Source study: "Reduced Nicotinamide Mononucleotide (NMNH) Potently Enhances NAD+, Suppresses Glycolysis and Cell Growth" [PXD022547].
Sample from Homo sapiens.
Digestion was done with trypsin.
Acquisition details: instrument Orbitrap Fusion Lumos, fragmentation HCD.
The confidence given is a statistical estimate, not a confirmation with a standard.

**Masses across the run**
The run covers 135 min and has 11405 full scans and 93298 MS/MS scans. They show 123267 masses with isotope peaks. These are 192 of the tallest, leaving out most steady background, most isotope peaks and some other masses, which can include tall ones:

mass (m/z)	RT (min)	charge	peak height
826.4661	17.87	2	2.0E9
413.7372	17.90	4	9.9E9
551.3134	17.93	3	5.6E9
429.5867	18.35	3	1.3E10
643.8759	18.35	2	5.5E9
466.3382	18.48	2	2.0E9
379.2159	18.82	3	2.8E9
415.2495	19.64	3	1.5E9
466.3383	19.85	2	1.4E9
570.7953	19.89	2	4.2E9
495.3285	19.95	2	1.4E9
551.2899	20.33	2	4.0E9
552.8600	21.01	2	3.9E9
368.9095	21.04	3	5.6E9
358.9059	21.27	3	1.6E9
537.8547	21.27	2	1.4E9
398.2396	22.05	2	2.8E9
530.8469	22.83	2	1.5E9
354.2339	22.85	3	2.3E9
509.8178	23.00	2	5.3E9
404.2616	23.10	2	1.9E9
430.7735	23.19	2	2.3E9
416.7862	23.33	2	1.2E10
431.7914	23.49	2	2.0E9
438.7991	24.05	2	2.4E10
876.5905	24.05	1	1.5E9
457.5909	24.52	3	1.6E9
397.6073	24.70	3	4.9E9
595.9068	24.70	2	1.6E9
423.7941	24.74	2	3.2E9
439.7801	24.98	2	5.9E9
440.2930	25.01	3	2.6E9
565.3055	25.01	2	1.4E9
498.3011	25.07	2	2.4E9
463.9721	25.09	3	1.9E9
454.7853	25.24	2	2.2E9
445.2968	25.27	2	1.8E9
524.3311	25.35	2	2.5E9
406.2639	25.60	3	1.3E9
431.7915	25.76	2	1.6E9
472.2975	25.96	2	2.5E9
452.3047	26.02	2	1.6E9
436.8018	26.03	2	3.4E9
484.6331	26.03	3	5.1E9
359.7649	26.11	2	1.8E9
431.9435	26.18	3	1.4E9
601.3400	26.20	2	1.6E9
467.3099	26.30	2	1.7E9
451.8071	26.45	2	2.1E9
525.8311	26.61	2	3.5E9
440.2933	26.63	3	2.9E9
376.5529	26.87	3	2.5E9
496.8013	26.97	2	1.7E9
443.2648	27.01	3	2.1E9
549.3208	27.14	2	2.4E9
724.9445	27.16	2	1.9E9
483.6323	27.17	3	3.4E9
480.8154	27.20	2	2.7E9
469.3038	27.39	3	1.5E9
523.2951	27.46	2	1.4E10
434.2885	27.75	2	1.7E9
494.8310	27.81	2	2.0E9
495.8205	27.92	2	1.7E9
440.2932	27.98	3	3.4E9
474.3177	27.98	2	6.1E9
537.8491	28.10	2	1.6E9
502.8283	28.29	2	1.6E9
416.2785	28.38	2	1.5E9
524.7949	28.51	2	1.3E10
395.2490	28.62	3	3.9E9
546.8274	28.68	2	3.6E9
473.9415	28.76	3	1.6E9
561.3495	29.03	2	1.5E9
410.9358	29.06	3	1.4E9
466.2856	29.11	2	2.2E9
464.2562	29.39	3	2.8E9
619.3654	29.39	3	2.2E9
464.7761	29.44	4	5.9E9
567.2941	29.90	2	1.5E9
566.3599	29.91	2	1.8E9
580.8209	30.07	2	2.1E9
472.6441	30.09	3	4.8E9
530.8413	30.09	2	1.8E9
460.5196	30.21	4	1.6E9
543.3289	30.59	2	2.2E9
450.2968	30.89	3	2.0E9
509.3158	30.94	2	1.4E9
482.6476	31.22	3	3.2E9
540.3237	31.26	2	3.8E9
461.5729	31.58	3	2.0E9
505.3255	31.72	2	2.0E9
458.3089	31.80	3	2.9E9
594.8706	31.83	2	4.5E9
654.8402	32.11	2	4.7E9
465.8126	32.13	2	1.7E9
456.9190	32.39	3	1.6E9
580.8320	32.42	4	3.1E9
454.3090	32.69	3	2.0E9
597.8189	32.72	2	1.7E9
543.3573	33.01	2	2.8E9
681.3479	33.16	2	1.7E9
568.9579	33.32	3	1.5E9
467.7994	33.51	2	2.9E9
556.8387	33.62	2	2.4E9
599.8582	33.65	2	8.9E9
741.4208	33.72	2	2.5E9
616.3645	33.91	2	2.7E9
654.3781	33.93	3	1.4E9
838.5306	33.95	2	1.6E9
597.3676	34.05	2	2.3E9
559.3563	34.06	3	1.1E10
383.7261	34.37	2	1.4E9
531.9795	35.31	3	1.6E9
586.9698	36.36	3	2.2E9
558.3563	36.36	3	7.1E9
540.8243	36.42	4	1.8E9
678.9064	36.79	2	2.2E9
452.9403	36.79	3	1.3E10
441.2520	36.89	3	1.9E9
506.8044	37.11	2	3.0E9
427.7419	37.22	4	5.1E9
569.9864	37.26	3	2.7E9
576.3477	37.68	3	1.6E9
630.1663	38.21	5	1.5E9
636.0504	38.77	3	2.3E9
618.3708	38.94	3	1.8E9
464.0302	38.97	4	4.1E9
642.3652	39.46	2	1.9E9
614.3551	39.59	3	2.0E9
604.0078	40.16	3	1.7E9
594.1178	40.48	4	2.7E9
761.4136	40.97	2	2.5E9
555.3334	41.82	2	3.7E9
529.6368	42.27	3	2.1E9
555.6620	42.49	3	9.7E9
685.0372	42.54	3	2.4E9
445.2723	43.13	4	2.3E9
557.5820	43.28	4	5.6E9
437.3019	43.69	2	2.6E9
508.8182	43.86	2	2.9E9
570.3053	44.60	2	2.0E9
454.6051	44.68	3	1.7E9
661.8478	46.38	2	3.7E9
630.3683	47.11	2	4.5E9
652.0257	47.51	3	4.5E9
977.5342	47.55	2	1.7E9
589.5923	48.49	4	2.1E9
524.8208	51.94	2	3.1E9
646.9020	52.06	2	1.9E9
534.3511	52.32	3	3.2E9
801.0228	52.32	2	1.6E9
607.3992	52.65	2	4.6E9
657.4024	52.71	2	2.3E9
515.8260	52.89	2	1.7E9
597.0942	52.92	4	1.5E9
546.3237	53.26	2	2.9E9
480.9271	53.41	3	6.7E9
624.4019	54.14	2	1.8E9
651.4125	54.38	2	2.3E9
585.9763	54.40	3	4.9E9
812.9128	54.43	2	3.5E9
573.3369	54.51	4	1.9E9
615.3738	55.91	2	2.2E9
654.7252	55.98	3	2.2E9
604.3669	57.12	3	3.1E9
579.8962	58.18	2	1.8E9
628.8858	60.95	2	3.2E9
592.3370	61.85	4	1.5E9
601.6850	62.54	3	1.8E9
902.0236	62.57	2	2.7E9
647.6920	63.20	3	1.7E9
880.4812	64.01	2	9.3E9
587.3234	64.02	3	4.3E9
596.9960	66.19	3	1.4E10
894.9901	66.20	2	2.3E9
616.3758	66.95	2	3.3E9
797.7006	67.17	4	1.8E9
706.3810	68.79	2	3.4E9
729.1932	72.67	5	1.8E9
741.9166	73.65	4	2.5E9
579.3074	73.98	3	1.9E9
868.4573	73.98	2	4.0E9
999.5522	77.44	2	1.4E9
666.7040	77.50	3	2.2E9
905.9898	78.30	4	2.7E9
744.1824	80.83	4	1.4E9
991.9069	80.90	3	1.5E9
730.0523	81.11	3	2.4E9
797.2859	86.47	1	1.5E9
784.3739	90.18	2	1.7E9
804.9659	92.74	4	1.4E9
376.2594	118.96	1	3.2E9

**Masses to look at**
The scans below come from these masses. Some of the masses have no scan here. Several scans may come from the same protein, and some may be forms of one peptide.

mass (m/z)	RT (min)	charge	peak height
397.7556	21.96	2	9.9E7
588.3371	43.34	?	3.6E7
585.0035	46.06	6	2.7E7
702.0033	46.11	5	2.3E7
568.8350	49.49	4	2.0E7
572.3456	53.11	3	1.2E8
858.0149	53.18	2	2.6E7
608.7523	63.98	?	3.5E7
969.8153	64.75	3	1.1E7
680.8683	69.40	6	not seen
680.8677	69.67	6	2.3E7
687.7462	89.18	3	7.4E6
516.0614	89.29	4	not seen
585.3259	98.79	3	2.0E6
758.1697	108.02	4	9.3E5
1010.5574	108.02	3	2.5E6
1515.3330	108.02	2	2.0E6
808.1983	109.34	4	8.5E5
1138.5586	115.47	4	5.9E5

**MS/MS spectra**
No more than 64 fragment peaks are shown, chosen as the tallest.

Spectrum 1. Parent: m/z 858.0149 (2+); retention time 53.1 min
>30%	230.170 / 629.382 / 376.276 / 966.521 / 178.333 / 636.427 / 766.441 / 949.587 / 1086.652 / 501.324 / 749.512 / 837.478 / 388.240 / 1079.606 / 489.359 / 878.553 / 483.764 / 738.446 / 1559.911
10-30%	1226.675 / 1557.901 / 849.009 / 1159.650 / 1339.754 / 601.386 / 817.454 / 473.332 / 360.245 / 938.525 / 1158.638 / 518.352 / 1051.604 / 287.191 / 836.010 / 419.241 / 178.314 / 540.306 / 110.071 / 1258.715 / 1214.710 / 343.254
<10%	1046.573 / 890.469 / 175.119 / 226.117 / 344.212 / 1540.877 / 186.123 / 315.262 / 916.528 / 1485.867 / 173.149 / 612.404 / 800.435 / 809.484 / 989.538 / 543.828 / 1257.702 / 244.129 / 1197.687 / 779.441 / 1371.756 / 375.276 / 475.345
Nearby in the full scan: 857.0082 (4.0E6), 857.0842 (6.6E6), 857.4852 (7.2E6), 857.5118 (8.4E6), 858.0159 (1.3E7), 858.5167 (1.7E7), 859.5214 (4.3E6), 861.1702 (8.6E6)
Ranked matches:
1. (tmt)-GTLQHAEIFLK(tmt) [99%]
Ions assigned:
immonium H	110.071
tag ion	230.170
b(1)	287.191
a(2)	360.245
y(1)	376.276
b(2)	388.240
b(6)(2+)	419.241
a(3)	473.332
b(7)(2+)	483.764
y(2)	489.359
b(3)	501.324
b(8)(2+)	540.306
y(7)(2+)	543.828
a(4)	601.386
b(4)	629.382
y(3)	636.427
a(5)	738.446
y(4)	749.512
b(5)	766.441
a(6)	809.484
b(6)	837.478
p-H2O(2+)	849.009
y(5)	878.553
a(7)	938.525
y(6)	949.587
b(7)	966.521
a(8)	1051.604
b(8)	1079.606
y(7)	1086.652
y(8)-NH3	1197.687
y(8)	1214.710
b(9)	1226.675
b(10)	1339.754

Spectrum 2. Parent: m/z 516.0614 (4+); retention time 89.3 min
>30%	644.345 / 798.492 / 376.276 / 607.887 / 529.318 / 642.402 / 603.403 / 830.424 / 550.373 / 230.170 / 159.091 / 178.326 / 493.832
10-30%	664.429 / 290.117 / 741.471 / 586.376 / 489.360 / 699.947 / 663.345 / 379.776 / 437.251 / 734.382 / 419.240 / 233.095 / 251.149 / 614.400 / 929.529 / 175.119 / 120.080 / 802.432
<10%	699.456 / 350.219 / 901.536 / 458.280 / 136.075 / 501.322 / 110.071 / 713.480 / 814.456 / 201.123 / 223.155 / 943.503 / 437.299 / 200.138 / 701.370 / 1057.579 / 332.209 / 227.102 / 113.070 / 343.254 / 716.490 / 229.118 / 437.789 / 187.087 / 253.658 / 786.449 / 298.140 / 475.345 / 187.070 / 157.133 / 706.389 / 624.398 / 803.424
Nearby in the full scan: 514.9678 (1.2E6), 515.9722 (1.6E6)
Ranked matches:
1. HLVSPEALDLLDK(tmt)LLR [99%]
Ions assigned:
immonium H	110.071
y(1)	175.119
a(2)	223.155
tag ion	230.170
b(2)	251.149
internal-PEA	298.140
b(3)-H2O	332.209
b(3)	350.219
y(4)(2+)	379.776
b(4)-H2O	419.240
b(4)	437.251
y(6)(2+)	493.832
y(7)(2+)	550.373
internal-LDK(tmt)	586.376
y(8)(2+)	607.887
b(6)	663.345
y(9)(2+)	664.429
internal-LLDK(tmt)	699.456
y(10)(2+)	699.947
a(7)	706.389
b(7)	734.382

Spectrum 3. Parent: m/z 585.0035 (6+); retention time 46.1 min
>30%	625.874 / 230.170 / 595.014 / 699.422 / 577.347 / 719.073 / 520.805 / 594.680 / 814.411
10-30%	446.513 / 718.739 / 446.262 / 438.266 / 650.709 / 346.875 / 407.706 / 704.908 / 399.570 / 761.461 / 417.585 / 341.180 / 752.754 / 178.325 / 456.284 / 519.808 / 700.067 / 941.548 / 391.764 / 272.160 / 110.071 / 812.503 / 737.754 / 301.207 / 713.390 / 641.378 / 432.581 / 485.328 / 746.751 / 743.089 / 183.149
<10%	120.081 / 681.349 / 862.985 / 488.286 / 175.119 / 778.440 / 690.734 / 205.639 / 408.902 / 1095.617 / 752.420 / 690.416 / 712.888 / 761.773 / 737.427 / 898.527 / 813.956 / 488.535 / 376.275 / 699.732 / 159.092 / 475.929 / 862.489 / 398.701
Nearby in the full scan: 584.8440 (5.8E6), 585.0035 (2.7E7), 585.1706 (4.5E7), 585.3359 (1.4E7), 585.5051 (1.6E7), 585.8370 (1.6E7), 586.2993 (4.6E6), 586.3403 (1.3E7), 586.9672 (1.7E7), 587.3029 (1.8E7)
Ranked matches:
1. (tmt)-AHQDK(tmt)WAEK(tmt)PAFGTPLEEHLK(tmt)R [99%]
Ions assigned:
immonium H	110.071
immonium F	120.081
immonium W	159.092
y(1)	175.119
tag ion	230.170
b(1)	301.207
b(4)(2+)	341.180
b(5)(3+)	346.875
y(4)(2+)	391.764
b(6)(3+)	408.902
y(8)(3+)	417.585
b(7)(3+)	432.581
b(2)	438.266
y(5)(2+)	456.284
b(5)(2+)	519.808
y(6)(2+)	520.805
y(7)(2+)	577.347
b(9)(3+)	594.680
b(9)(3+) iso1	595.014
y(8)(2+)	625.874
b(11)(3+)	650.709
b(4)	681.349
b(12)(3+)	699.732
b(12)(3+) iso1	700.067
y(10)(2+)	704.908
b(8)(2+)	712.888
b(8)(2+) iso1	713.390
b(13)(3+)	718.739
b(13)(3+) iso1	719.073
y(15)(3+)	737.427
y(15)(3+) iso1	737.754
b(14)(3+)	752.420
b(14)(3+) iso1	752.754
y(11)(2+)	778.440
y(12)(2+)	813.956
y(13)(2+)	862.489
y(13)(2+) iso1	862.985

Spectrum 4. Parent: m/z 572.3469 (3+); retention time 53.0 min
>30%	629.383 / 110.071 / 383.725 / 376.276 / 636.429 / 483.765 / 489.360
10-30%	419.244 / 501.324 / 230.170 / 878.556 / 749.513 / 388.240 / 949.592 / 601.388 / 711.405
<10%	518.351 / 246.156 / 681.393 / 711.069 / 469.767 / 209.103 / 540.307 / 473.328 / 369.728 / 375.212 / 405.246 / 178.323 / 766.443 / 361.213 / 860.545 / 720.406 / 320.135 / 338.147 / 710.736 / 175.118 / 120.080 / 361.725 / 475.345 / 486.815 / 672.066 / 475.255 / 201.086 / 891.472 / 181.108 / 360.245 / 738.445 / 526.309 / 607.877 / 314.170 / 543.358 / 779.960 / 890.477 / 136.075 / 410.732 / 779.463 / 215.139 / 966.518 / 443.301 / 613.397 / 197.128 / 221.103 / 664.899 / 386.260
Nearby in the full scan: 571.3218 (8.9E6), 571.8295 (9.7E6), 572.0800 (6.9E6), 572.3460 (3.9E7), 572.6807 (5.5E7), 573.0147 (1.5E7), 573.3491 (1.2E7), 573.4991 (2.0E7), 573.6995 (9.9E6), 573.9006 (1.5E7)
The same neutral mass as scan 1, in a different charge state and at about the same time. Shared peaks include scan 1's b(7)(2+), b(8)(2+), y(1), y(2), y(3), y(4), y(5) and y(6).
Ranked matches:
1. (tmt)-GTLQHAEIFLK(tmt) [99%]
Ions assigned:
immonium H	110.071
immonium F	120.080
internal-HA-CO	181.108
internal-TL-H2O	197.128
internal-AE	201.086
internal-HA	209.103
internal-TL	215.139
tag ion	230.170
internal-AEI	314.170
internal-HAE-H2O	320.135
internal-HAE	338.147
a(2)	360.245
b(5)-NH3(2+)	375.212
y(1)	376.276
b(5)(2+)	383.725
b(2)	388.240
b(6)-NH3(2+)	410.732
b(6)(2+)	419.244
a(3)	473.328
b(7)-NH3(2+)	475.255
b(7)(2+)	483.765
y(2)	489.360
b(3)	501.324
b(8)(2+)	540.307
a(4)	601.388
b(4)	629.383
y(3)	636.429
a(5)	738.445
y(4)	749.513
b(5)	766.443
y(5)-H2O	860.545
y(5)	878.556
y(6)	949.592
b(7)	966.518

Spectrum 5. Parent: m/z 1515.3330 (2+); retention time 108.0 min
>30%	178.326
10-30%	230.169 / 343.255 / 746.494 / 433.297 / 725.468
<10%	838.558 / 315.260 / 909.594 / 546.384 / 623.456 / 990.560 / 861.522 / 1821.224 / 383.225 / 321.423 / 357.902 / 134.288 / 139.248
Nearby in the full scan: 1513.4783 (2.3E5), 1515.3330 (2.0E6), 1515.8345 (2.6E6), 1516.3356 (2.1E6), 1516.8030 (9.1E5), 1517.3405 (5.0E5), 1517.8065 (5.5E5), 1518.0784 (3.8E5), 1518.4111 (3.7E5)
Ranked matches:
1. (tmt)-LPLTALAQNMQEASTQLEDSLLGK(tmt) [90%]
Ions assigned:
tag ion	230.169
a(1)	315.260
b(1)	343.255
internal-PLTA	383.225
y(2)	433.297
y(3)	546.384
b(5)	725.468
y(5)	746.494
b(6)	838.558
y(6)	861.522
b(7)	909.594
y(7)	990.560

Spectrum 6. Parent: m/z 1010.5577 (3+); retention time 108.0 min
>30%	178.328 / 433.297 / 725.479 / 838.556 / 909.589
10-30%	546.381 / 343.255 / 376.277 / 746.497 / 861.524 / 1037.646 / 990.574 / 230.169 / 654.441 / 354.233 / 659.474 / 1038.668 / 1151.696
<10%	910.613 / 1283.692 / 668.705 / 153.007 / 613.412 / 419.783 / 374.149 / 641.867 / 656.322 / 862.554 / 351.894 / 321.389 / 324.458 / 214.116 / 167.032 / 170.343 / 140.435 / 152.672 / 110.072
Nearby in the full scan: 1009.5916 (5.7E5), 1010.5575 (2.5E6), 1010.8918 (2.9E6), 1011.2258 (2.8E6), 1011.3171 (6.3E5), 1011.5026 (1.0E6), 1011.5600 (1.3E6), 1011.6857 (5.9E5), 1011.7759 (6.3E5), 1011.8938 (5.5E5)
The same neutral mass as scan 5, in a different charge state and at about the same time. Shared peaks include that scan's b(5), b(6), b(7), y(2), y(3), y(5), y(6) and y(7).
Ranked matches:
1. (tmt)-LPLTALAQNMQEASTQLEDSLLGK(tmt) [99%]
Ions assigned:
tag ion	230.169
b(1)	343.255
internal-QNM	374.149
y(1)	376.277
y(2)	433.297
y(3)	546.381
b(4)	654.441
y(4)	659.474
b(5)	725.479
y(5)	746.497
b(6)	838.556
y(6)	861.524
b(7)	909.589
y(7)	990.574
b(8)	1037.646
b(9)	1151.696

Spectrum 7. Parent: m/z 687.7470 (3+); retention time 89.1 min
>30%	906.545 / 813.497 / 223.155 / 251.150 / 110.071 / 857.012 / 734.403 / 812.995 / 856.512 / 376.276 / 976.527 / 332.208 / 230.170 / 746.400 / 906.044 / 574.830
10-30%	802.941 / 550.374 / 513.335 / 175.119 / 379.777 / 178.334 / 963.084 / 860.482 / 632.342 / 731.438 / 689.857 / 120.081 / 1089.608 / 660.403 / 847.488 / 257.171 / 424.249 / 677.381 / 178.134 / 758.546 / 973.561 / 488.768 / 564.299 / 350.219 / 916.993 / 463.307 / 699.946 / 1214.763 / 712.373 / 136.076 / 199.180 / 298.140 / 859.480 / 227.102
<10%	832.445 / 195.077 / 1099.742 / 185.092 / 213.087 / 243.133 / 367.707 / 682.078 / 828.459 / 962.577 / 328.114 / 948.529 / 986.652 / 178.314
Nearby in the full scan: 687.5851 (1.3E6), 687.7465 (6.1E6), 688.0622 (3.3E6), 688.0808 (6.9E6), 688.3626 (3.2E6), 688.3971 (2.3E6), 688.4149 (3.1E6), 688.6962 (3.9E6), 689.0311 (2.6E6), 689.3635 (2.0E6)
The same neutral mass as scan 2, at another charge and at about the same time. Shared peaks include that scan's b(2), b(3), y(1), y(4)(2+), y(7)(2+) and y(10)(2+).
Ranked matches:
1. HLVSPEALDLLDK(tmt)LLR [99%]
Ions assigned:
immonium H	110.071
y(1)	175.119
a(2)	223.155
tag ion	230.170
b(2)	251.150
internal-PEA	298.140
b(3)-H2O	332.208
b(3)	350.219
y(4)(2+)	379.777
y(7)(2+)	550.374
p-NH3(3+)	682.078
y(10)(2+)	699.946
y(4)	758.546
y(12)(2+)	812.995
y(13)(2+)	856.512
y(13)(2+) iso1	857.012
y(14)(2+)	906.044
y(6)	986.652
y(7)	1099.742
y(8)	1214.763

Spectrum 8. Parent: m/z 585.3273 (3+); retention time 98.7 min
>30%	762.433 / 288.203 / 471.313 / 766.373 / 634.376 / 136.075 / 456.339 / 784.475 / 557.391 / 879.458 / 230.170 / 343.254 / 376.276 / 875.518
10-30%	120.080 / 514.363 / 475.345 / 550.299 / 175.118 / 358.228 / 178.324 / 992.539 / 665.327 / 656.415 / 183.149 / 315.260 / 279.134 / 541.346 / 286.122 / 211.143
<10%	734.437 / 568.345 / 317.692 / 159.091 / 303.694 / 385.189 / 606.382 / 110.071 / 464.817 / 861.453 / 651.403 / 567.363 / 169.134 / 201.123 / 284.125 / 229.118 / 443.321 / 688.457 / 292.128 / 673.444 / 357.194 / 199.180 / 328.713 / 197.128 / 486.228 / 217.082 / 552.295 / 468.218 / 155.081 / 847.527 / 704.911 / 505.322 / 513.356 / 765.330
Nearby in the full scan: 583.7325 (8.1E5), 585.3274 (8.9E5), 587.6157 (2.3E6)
Ranked matches:
1. (tmt)-QLYQILTDFDIR [99%]
Ions assigned:
immonium F	120.080
immonium Y	136.075
y(1)	175.118
internal-DI-CO	201.123
internal-TD	217.082
internal-DI	229.118
tag ion	230.170
y(2)	288.203
internal-YQ	292.128
b(1)	358.228
a(2)	443.321
b(2)	471.313
y(4)	550.299
y(9)-NH3(2+)	552.295
a(3)	606.382
b(3)	634.376
y(5)	665.327
a(4)	734.437
b(4)	762.433
y(6)	766.373
a(5)	847.527
y(7)-H2O	861.453
b(5)	875.518
y(7)	879.458
y(8)	992.539

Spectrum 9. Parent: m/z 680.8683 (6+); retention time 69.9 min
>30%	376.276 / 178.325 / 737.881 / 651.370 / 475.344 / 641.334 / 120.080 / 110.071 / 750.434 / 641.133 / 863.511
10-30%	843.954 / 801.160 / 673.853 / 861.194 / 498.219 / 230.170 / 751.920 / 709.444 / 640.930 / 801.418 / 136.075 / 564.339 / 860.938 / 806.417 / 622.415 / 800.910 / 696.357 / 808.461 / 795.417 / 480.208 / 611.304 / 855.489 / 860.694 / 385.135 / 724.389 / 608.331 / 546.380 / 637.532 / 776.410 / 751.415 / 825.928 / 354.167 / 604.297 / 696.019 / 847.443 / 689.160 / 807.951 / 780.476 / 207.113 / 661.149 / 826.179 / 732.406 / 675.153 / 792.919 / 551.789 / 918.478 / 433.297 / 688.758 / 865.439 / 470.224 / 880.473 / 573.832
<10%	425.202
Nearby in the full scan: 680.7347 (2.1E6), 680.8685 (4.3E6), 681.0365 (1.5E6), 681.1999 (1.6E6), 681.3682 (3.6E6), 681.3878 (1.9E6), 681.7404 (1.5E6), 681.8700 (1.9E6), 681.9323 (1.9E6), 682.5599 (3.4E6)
Ranked matches:
1. (tmt)-ERPTYPELMQHPFFTLHESK(tmt)GTDVASFVK(tmt) via the M+1 peak [90%]
Ions assigned:
immonium H	110.071
immonium F	120.080
immonium Y	136.075
tag ion	230.170
y(1)	376.276
y(2)	475.344
b(7)(2+)	551.789
b(8)(2+)	608.331
y(3)	622.415
b(9)(2+)	673.853
y(4)	709.444
b(10)(2+)	737.881
y(5)	780.476
b(11)(2+)	806.417

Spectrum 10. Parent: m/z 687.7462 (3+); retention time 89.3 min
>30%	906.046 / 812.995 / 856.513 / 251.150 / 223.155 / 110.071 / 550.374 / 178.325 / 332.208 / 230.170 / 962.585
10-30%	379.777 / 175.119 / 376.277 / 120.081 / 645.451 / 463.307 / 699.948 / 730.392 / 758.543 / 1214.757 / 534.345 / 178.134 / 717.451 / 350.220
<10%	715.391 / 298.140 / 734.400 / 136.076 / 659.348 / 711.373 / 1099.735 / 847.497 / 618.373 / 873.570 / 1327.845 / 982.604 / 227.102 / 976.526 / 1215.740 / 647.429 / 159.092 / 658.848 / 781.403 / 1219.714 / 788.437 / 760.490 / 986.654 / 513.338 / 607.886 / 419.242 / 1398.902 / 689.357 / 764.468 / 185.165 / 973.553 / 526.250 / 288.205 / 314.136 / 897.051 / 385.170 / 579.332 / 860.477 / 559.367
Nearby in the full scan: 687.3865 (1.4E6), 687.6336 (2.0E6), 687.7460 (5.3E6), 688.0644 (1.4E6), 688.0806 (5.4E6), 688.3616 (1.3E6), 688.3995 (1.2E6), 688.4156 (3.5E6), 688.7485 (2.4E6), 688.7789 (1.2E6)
Same neutral mass as scan 2, in a different charge state and at about the same time. The peaks in common include scan 2's b(2), b(3), y(1), y(4)(2+), y(7)(2+), y(8)(2+) and y(10)(2+).
Ranked matches:
1. HLVSPEALDLLDK(tmt)LLR [99%]
Ions assigned:
immonium H	110.071
y(1)	175.119
a(2)	223.155
internal-PE	227.102
tag ion	230.170
b(2)	251.150
y(2)	288.205
internal-PEA	298.140
internal-SPE	314.136
b(3)-H2O	332.208
b(3)	350.220
y(4)(2+)	379.777
internal-SPEA	385.170
b(4)-H2O	419.242
internal-PEALD	526.250
y(7)(2+)	550.374
y(8)(2+)	607.886
y(10)(2+)	699.948
y(4)	758.543
y(11)(2+)	764.468
y(12)(2+)	812.995
y(13)-H2O(2+)	847.497
y(13)(2+)	856.513
y(5)	873.570
y(14)-H2O(2+)	897.051
y(14)(2+)	906.046
y(15)(2+)	962.585
y(6)	986.654
y(7)	1099.735
y(8)	1214.757
y(9)	1327.845
y(10)	1398.902

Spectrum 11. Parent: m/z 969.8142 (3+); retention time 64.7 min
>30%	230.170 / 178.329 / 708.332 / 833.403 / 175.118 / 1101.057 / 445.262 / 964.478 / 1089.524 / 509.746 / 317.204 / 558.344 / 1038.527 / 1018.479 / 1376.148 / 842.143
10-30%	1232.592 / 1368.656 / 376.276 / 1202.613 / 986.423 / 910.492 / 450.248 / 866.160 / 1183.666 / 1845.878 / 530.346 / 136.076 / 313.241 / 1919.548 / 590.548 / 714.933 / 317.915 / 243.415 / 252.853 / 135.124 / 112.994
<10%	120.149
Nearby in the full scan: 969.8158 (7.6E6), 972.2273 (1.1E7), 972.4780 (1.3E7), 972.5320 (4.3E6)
Ranked matches:
1. (tmt)-SQIC(cam)DNAALYAQK(tmt)YDEEFQR [99%]
Ions assigned:
immonium Y	136.076
y(1)	175.118
tag ion	230.170
b(1)	317.204
b(2)	445.262
y(3)	450.248
a(3)	530.346
b(3)	558.344
y(5)	708.332
b(5)	833.403
y(7)	986.423
b(7)	1018.479
b(8)	1089.524
b(9)	1202.613

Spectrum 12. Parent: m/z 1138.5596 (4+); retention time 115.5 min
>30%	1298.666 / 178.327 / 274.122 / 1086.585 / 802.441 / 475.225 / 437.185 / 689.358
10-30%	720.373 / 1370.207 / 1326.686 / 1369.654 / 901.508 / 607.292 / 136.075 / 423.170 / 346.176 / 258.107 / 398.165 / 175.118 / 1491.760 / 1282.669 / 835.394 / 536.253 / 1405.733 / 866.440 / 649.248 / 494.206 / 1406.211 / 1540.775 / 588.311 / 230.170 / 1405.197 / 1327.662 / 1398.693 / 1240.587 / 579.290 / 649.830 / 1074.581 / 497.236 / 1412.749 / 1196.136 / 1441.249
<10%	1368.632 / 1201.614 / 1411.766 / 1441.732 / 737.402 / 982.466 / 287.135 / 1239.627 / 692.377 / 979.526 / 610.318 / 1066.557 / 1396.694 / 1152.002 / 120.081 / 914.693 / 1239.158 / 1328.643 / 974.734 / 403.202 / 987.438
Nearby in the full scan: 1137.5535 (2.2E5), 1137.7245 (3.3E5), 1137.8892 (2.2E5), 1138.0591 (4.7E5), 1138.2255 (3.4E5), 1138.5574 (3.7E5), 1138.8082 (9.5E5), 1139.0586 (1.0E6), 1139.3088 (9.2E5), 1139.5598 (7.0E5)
Ranked matches: unassigned

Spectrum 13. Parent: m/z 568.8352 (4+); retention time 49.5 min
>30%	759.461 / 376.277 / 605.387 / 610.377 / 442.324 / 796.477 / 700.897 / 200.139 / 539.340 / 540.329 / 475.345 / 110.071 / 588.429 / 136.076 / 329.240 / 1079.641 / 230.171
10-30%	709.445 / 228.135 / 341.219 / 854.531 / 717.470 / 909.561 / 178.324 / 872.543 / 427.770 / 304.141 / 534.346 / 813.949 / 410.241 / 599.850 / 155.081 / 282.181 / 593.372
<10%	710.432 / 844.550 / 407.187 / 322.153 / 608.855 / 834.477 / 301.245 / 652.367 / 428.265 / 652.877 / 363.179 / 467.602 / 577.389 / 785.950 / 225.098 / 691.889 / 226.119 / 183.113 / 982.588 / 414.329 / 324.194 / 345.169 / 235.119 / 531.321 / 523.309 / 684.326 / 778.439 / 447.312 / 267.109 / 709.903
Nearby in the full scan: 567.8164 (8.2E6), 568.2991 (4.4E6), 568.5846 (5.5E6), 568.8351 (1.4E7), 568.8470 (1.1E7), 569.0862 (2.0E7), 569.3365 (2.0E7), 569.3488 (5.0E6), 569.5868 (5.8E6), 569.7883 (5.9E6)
Ranked matches:
1. (tmt)-VIYPGLPSHPQHELVK(tmt) [99%]
Ions assigned:
immonium H	110.071
immonium Y	136.076
internal-PG	155.081
internal-SH	225.098
internal-PQ	226.119
tag ion	230.171
internal-HP	235.119
internal-HE	267.109
a(1)	301.245
internal-PSH-H2O	304.141
internal-PSH	322.153
b(1)	329.240
internal-HPQ	363.179
y(1)	376.277
a(2)	414.329
y(5)(2+)	427.770
b(2)	442.324
y(10)(3+)	467.602
y(2)	475.345
y(7)-H2O(2+)	531.321
y(7)(2+)	540.329
a(3)	577.389
y(3)	588.429
y(8)-H2O(2+)	599.850
b(3)	605.387
y(8)(2+)	608.855
y(9)(2+)	652.367
internal-PSHPQH	684.326
y(10)-H2O(2+)	691.889
y(10)(2+)	700.897
b(11)(2+)	709.903
y(4)	717.470
b(5)	759.461
b(12)(2+)	778.439
y(12)(2+)	785.950
y(13)(2+)	834.477
a(6)	844.550
y(5)	854.531
b(6)	872.543
y(6)	982.588
y(7)	1079.641

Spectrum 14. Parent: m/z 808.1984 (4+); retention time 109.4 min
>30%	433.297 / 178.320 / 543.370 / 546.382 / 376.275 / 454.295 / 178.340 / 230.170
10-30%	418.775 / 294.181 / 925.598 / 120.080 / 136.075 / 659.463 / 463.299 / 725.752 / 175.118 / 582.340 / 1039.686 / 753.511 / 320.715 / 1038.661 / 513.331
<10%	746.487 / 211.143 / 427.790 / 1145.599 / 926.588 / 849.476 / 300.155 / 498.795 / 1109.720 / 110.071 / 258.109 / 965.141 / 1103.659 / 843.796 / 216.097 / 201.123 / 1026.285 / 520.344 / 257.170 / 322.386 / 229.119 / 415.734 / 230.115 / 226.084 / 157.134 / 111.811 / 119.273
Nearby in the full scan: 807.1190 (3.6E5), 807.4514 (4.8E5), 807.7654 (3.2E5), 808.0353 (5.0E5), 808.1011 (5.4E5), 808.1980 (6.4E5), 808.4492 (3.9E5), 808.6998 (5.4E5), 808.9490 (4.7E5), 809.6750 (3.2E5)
Relative to scan 5, the neutral mass is about 200.11 Da heavier. Shared peaks include that scan's y(2), y(3) and y(5). Shifted by that mass: that scan's b(1) to 543.370 (b(2) here), b(5) to 925.598 (b(6) here), b(6) to 1038.661 (b(7) here), b(7) to 1109.720 (b(8) here).
Ranked matches:
1. (tmt)-K(lac)LPLTALAQNMQEASTQLEDSLLGK(tmt) [75%]
2. another sequence or form [25%]
Ions assigned:
internal-SL	201.123
internal-LP	211.143
internal-TQ	230.115
tag ion	230.170
internal-QE	258.109
b(3)(2+)	320.715
y(1)	376.275
b(5)-H2O(2+)	418.775
y(2)	433.297
b(6)-H2O(2+)	454.295
b(6)(2+)	463.299
b(2)	543.370
y(3)	546.382
y(4)	659.463
y(5)	746.487
b(4)	753.511
b(6)	925.598
b(7)	1038.661
y(8)	1103.659
b(8)	1109.720

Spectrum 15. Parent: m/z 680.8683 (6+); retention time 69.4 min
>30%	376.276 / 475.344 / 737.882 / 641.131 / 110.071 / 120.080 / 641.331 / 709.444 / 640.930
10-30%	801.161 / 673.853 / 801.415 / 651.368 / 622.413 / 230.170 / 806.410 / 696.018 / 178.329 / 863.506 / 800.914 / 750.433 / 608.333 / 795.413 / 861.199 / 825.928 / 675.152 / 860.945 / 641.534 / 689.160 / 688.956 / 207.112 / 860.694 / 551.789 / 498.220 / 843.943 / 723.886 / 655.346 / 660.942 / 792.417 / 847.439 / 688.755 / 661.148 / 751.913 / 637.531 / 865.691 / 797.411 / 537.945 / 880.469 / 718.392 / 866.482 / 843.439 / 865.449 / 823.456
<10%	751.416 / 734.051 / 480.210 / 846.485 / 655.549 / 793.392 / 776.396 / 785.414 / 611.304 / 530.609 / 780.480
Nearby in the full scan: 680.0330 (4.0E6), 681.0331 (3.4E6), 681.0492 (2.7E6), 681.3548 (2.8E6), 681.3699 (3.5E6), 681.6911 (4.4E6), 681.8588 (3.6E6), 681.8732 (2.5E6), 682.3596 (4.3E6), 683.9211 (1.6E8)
Ranked matches:
1. (tmt)-ERPTYPELMQHPFFTLHESK(tmt)GTDVASFVK(tmt) via the M+1 peak [90%]
Ions assigned:
immonium H	110.071
immonium F	120.080
tag ion	230.170
y(1)	376.276
y(2)	475.344
b(11)(3+)	537.945
b(7)(2+)	551.789
b(8)(2+)	608.333
y(3)	622.413
b(9)(2+)	673.853
y(4)	709.444
b(10)(2+)	737.882
y(5)	780.480
b(11)-H2O(2+)	797.411
b(11)(2+)	806.410
y(18)(3+)	823.456

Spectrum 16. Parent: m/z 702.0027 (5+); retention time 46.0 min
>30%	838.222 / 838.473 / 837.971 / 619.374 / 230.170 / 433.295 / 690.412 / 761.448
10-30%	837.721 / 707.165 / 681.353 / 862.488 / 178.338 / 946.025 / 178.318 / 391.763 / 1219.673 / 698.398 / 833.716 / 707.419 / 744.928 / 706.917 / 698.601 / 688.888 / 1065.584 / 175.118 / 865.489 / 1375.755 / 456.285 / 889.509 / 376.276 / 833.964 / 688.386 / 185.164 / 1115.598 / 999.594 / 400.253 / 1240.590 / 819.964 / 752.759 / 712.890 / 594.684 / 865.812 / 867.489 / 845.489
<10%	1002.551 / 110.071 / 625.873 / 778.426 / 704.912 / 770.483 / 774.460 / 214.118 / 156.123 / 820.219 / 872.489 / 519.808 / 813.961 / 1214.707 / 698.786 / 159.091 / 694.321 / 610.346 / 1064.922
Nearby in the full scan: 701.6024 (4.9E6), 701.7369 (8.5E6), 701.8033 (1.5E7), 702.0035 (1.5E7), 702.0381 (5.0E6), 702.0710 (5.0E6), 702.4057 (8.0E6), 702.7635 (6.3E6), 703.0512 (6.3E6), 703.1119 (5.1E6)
Ranked matches:
1. (tmt)-AHQDK(tmt)WAEK(tmt)PAFGTPLEEHLK(tmt)R via the M+1 peak [90%]
Ions assigned:
immonium H	110.071
immonium W	159.091
y(1)	175.118
tag ion	230.170
y(4)(2+)	391.763
y(5)(2+)	456.285
b(5)(2+)	519.808
b(9)(3+)	594.684
y(8)(2+)	625.873
b(4)	681.353
p-NH3(5+)	698.398
p-NH3(5+) iso1	698.601
y(10)(2+)	704.912
b(8)(2+)	712.890
y(12)(2+)	813.961
y(13)(2+)	862.488
b(17)(3+)	865.489

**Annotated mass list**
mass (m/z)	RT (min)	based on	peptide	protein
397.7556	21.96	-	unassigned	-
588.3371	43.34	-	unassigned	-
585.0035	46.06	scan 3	(tmt)-AHQDK(tmt)WAEK(tmt)PAFGTPLEEHLK(tmt)R	ARHGAP17
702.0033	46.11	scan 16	(tmt)-AHQDK(tmt)WAEK(tmt)PAFGTPLEEHLK(tmt)R via the M+1 peak	ARHGAP17
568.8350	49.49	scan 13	(tmt)-VIYPGLPSHPQHELVK(tmt)	CTH
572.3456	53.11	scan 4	(tmt)-GTLQHAEIFLK(tmt)	CTH
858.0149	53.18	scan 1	(tmt)-GTLQHAEIFLK(tmt)	CTH
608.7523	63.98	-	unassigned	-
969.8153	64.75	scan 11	(tmt)-SQIC(cam)DNAALYAQK(tmt)YDEEFQR	CSE1L
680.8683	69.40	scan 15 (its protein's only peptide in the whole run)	(tmt)-ERPTYPELMQHPFFTLHESK(tmt)GTDVASFVK(tmt) via the M+1 peak	MAP2K6 (rests on one peptide)
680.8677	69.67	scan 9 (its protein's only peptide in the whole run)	(tmt)-ERPTYPELMQHPFFTLHESK(tmt)GTDVASFVK(tmt) via the M+1 peak	MAP2K6 (rests on one peptide)
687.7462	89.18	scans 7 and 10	HLVSPEALDLLDK(tmt)LLR	CSNK2A2
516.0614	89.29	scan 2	HLVSPEALDLLDK(tmt)LLR	CSNK2A2
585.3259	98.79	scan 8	(tmt)-QLYQILTDFDIR	CSNK2A2
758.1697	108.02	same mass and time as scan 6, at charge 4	(tmt)-LPLTALAQNMQEASTQLEDSLLGK(tmt)	ARHGAP17
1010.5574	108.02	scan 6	(tmt)-LPLTALAQNMQEASTQLEDSLLGK(tmt)	ARHGAP17
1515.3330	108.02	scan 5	(tmt)-LPLTALAQNMQEASTQLEDSLLGK(tmt)	ARHGAP17
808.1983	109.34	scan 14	(tmt)-K(lac)LPLTALAQNMQEASTQLEDSLLGK(tmt) (uncertain)	ARHGAP17, if the peptide is right
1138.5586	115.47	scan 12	unassigned	-

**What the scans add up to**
- Scans 1, 4 and 13: 2 peptides of Cystathionine gamma-lyase (CTH, P32929). These scans cover residues 289-304 and 320-330 of its 405 residues.
- Scans 2, 7, 8 and 10: 2 peptides of Casein kinase II subunit alpha' (CSNK2A2, P19784). These scans cover residues 124-135 and 292-307 of its 350 residues.
- Scans 3, 5, 6 and 16: 2 peptides of Rho GTPase-activating protein 17 (ARHGAP17, Q68EM7). These scans cover residues 69-92 and 239-260 of its 881 residues. Scan 14 may belong here too.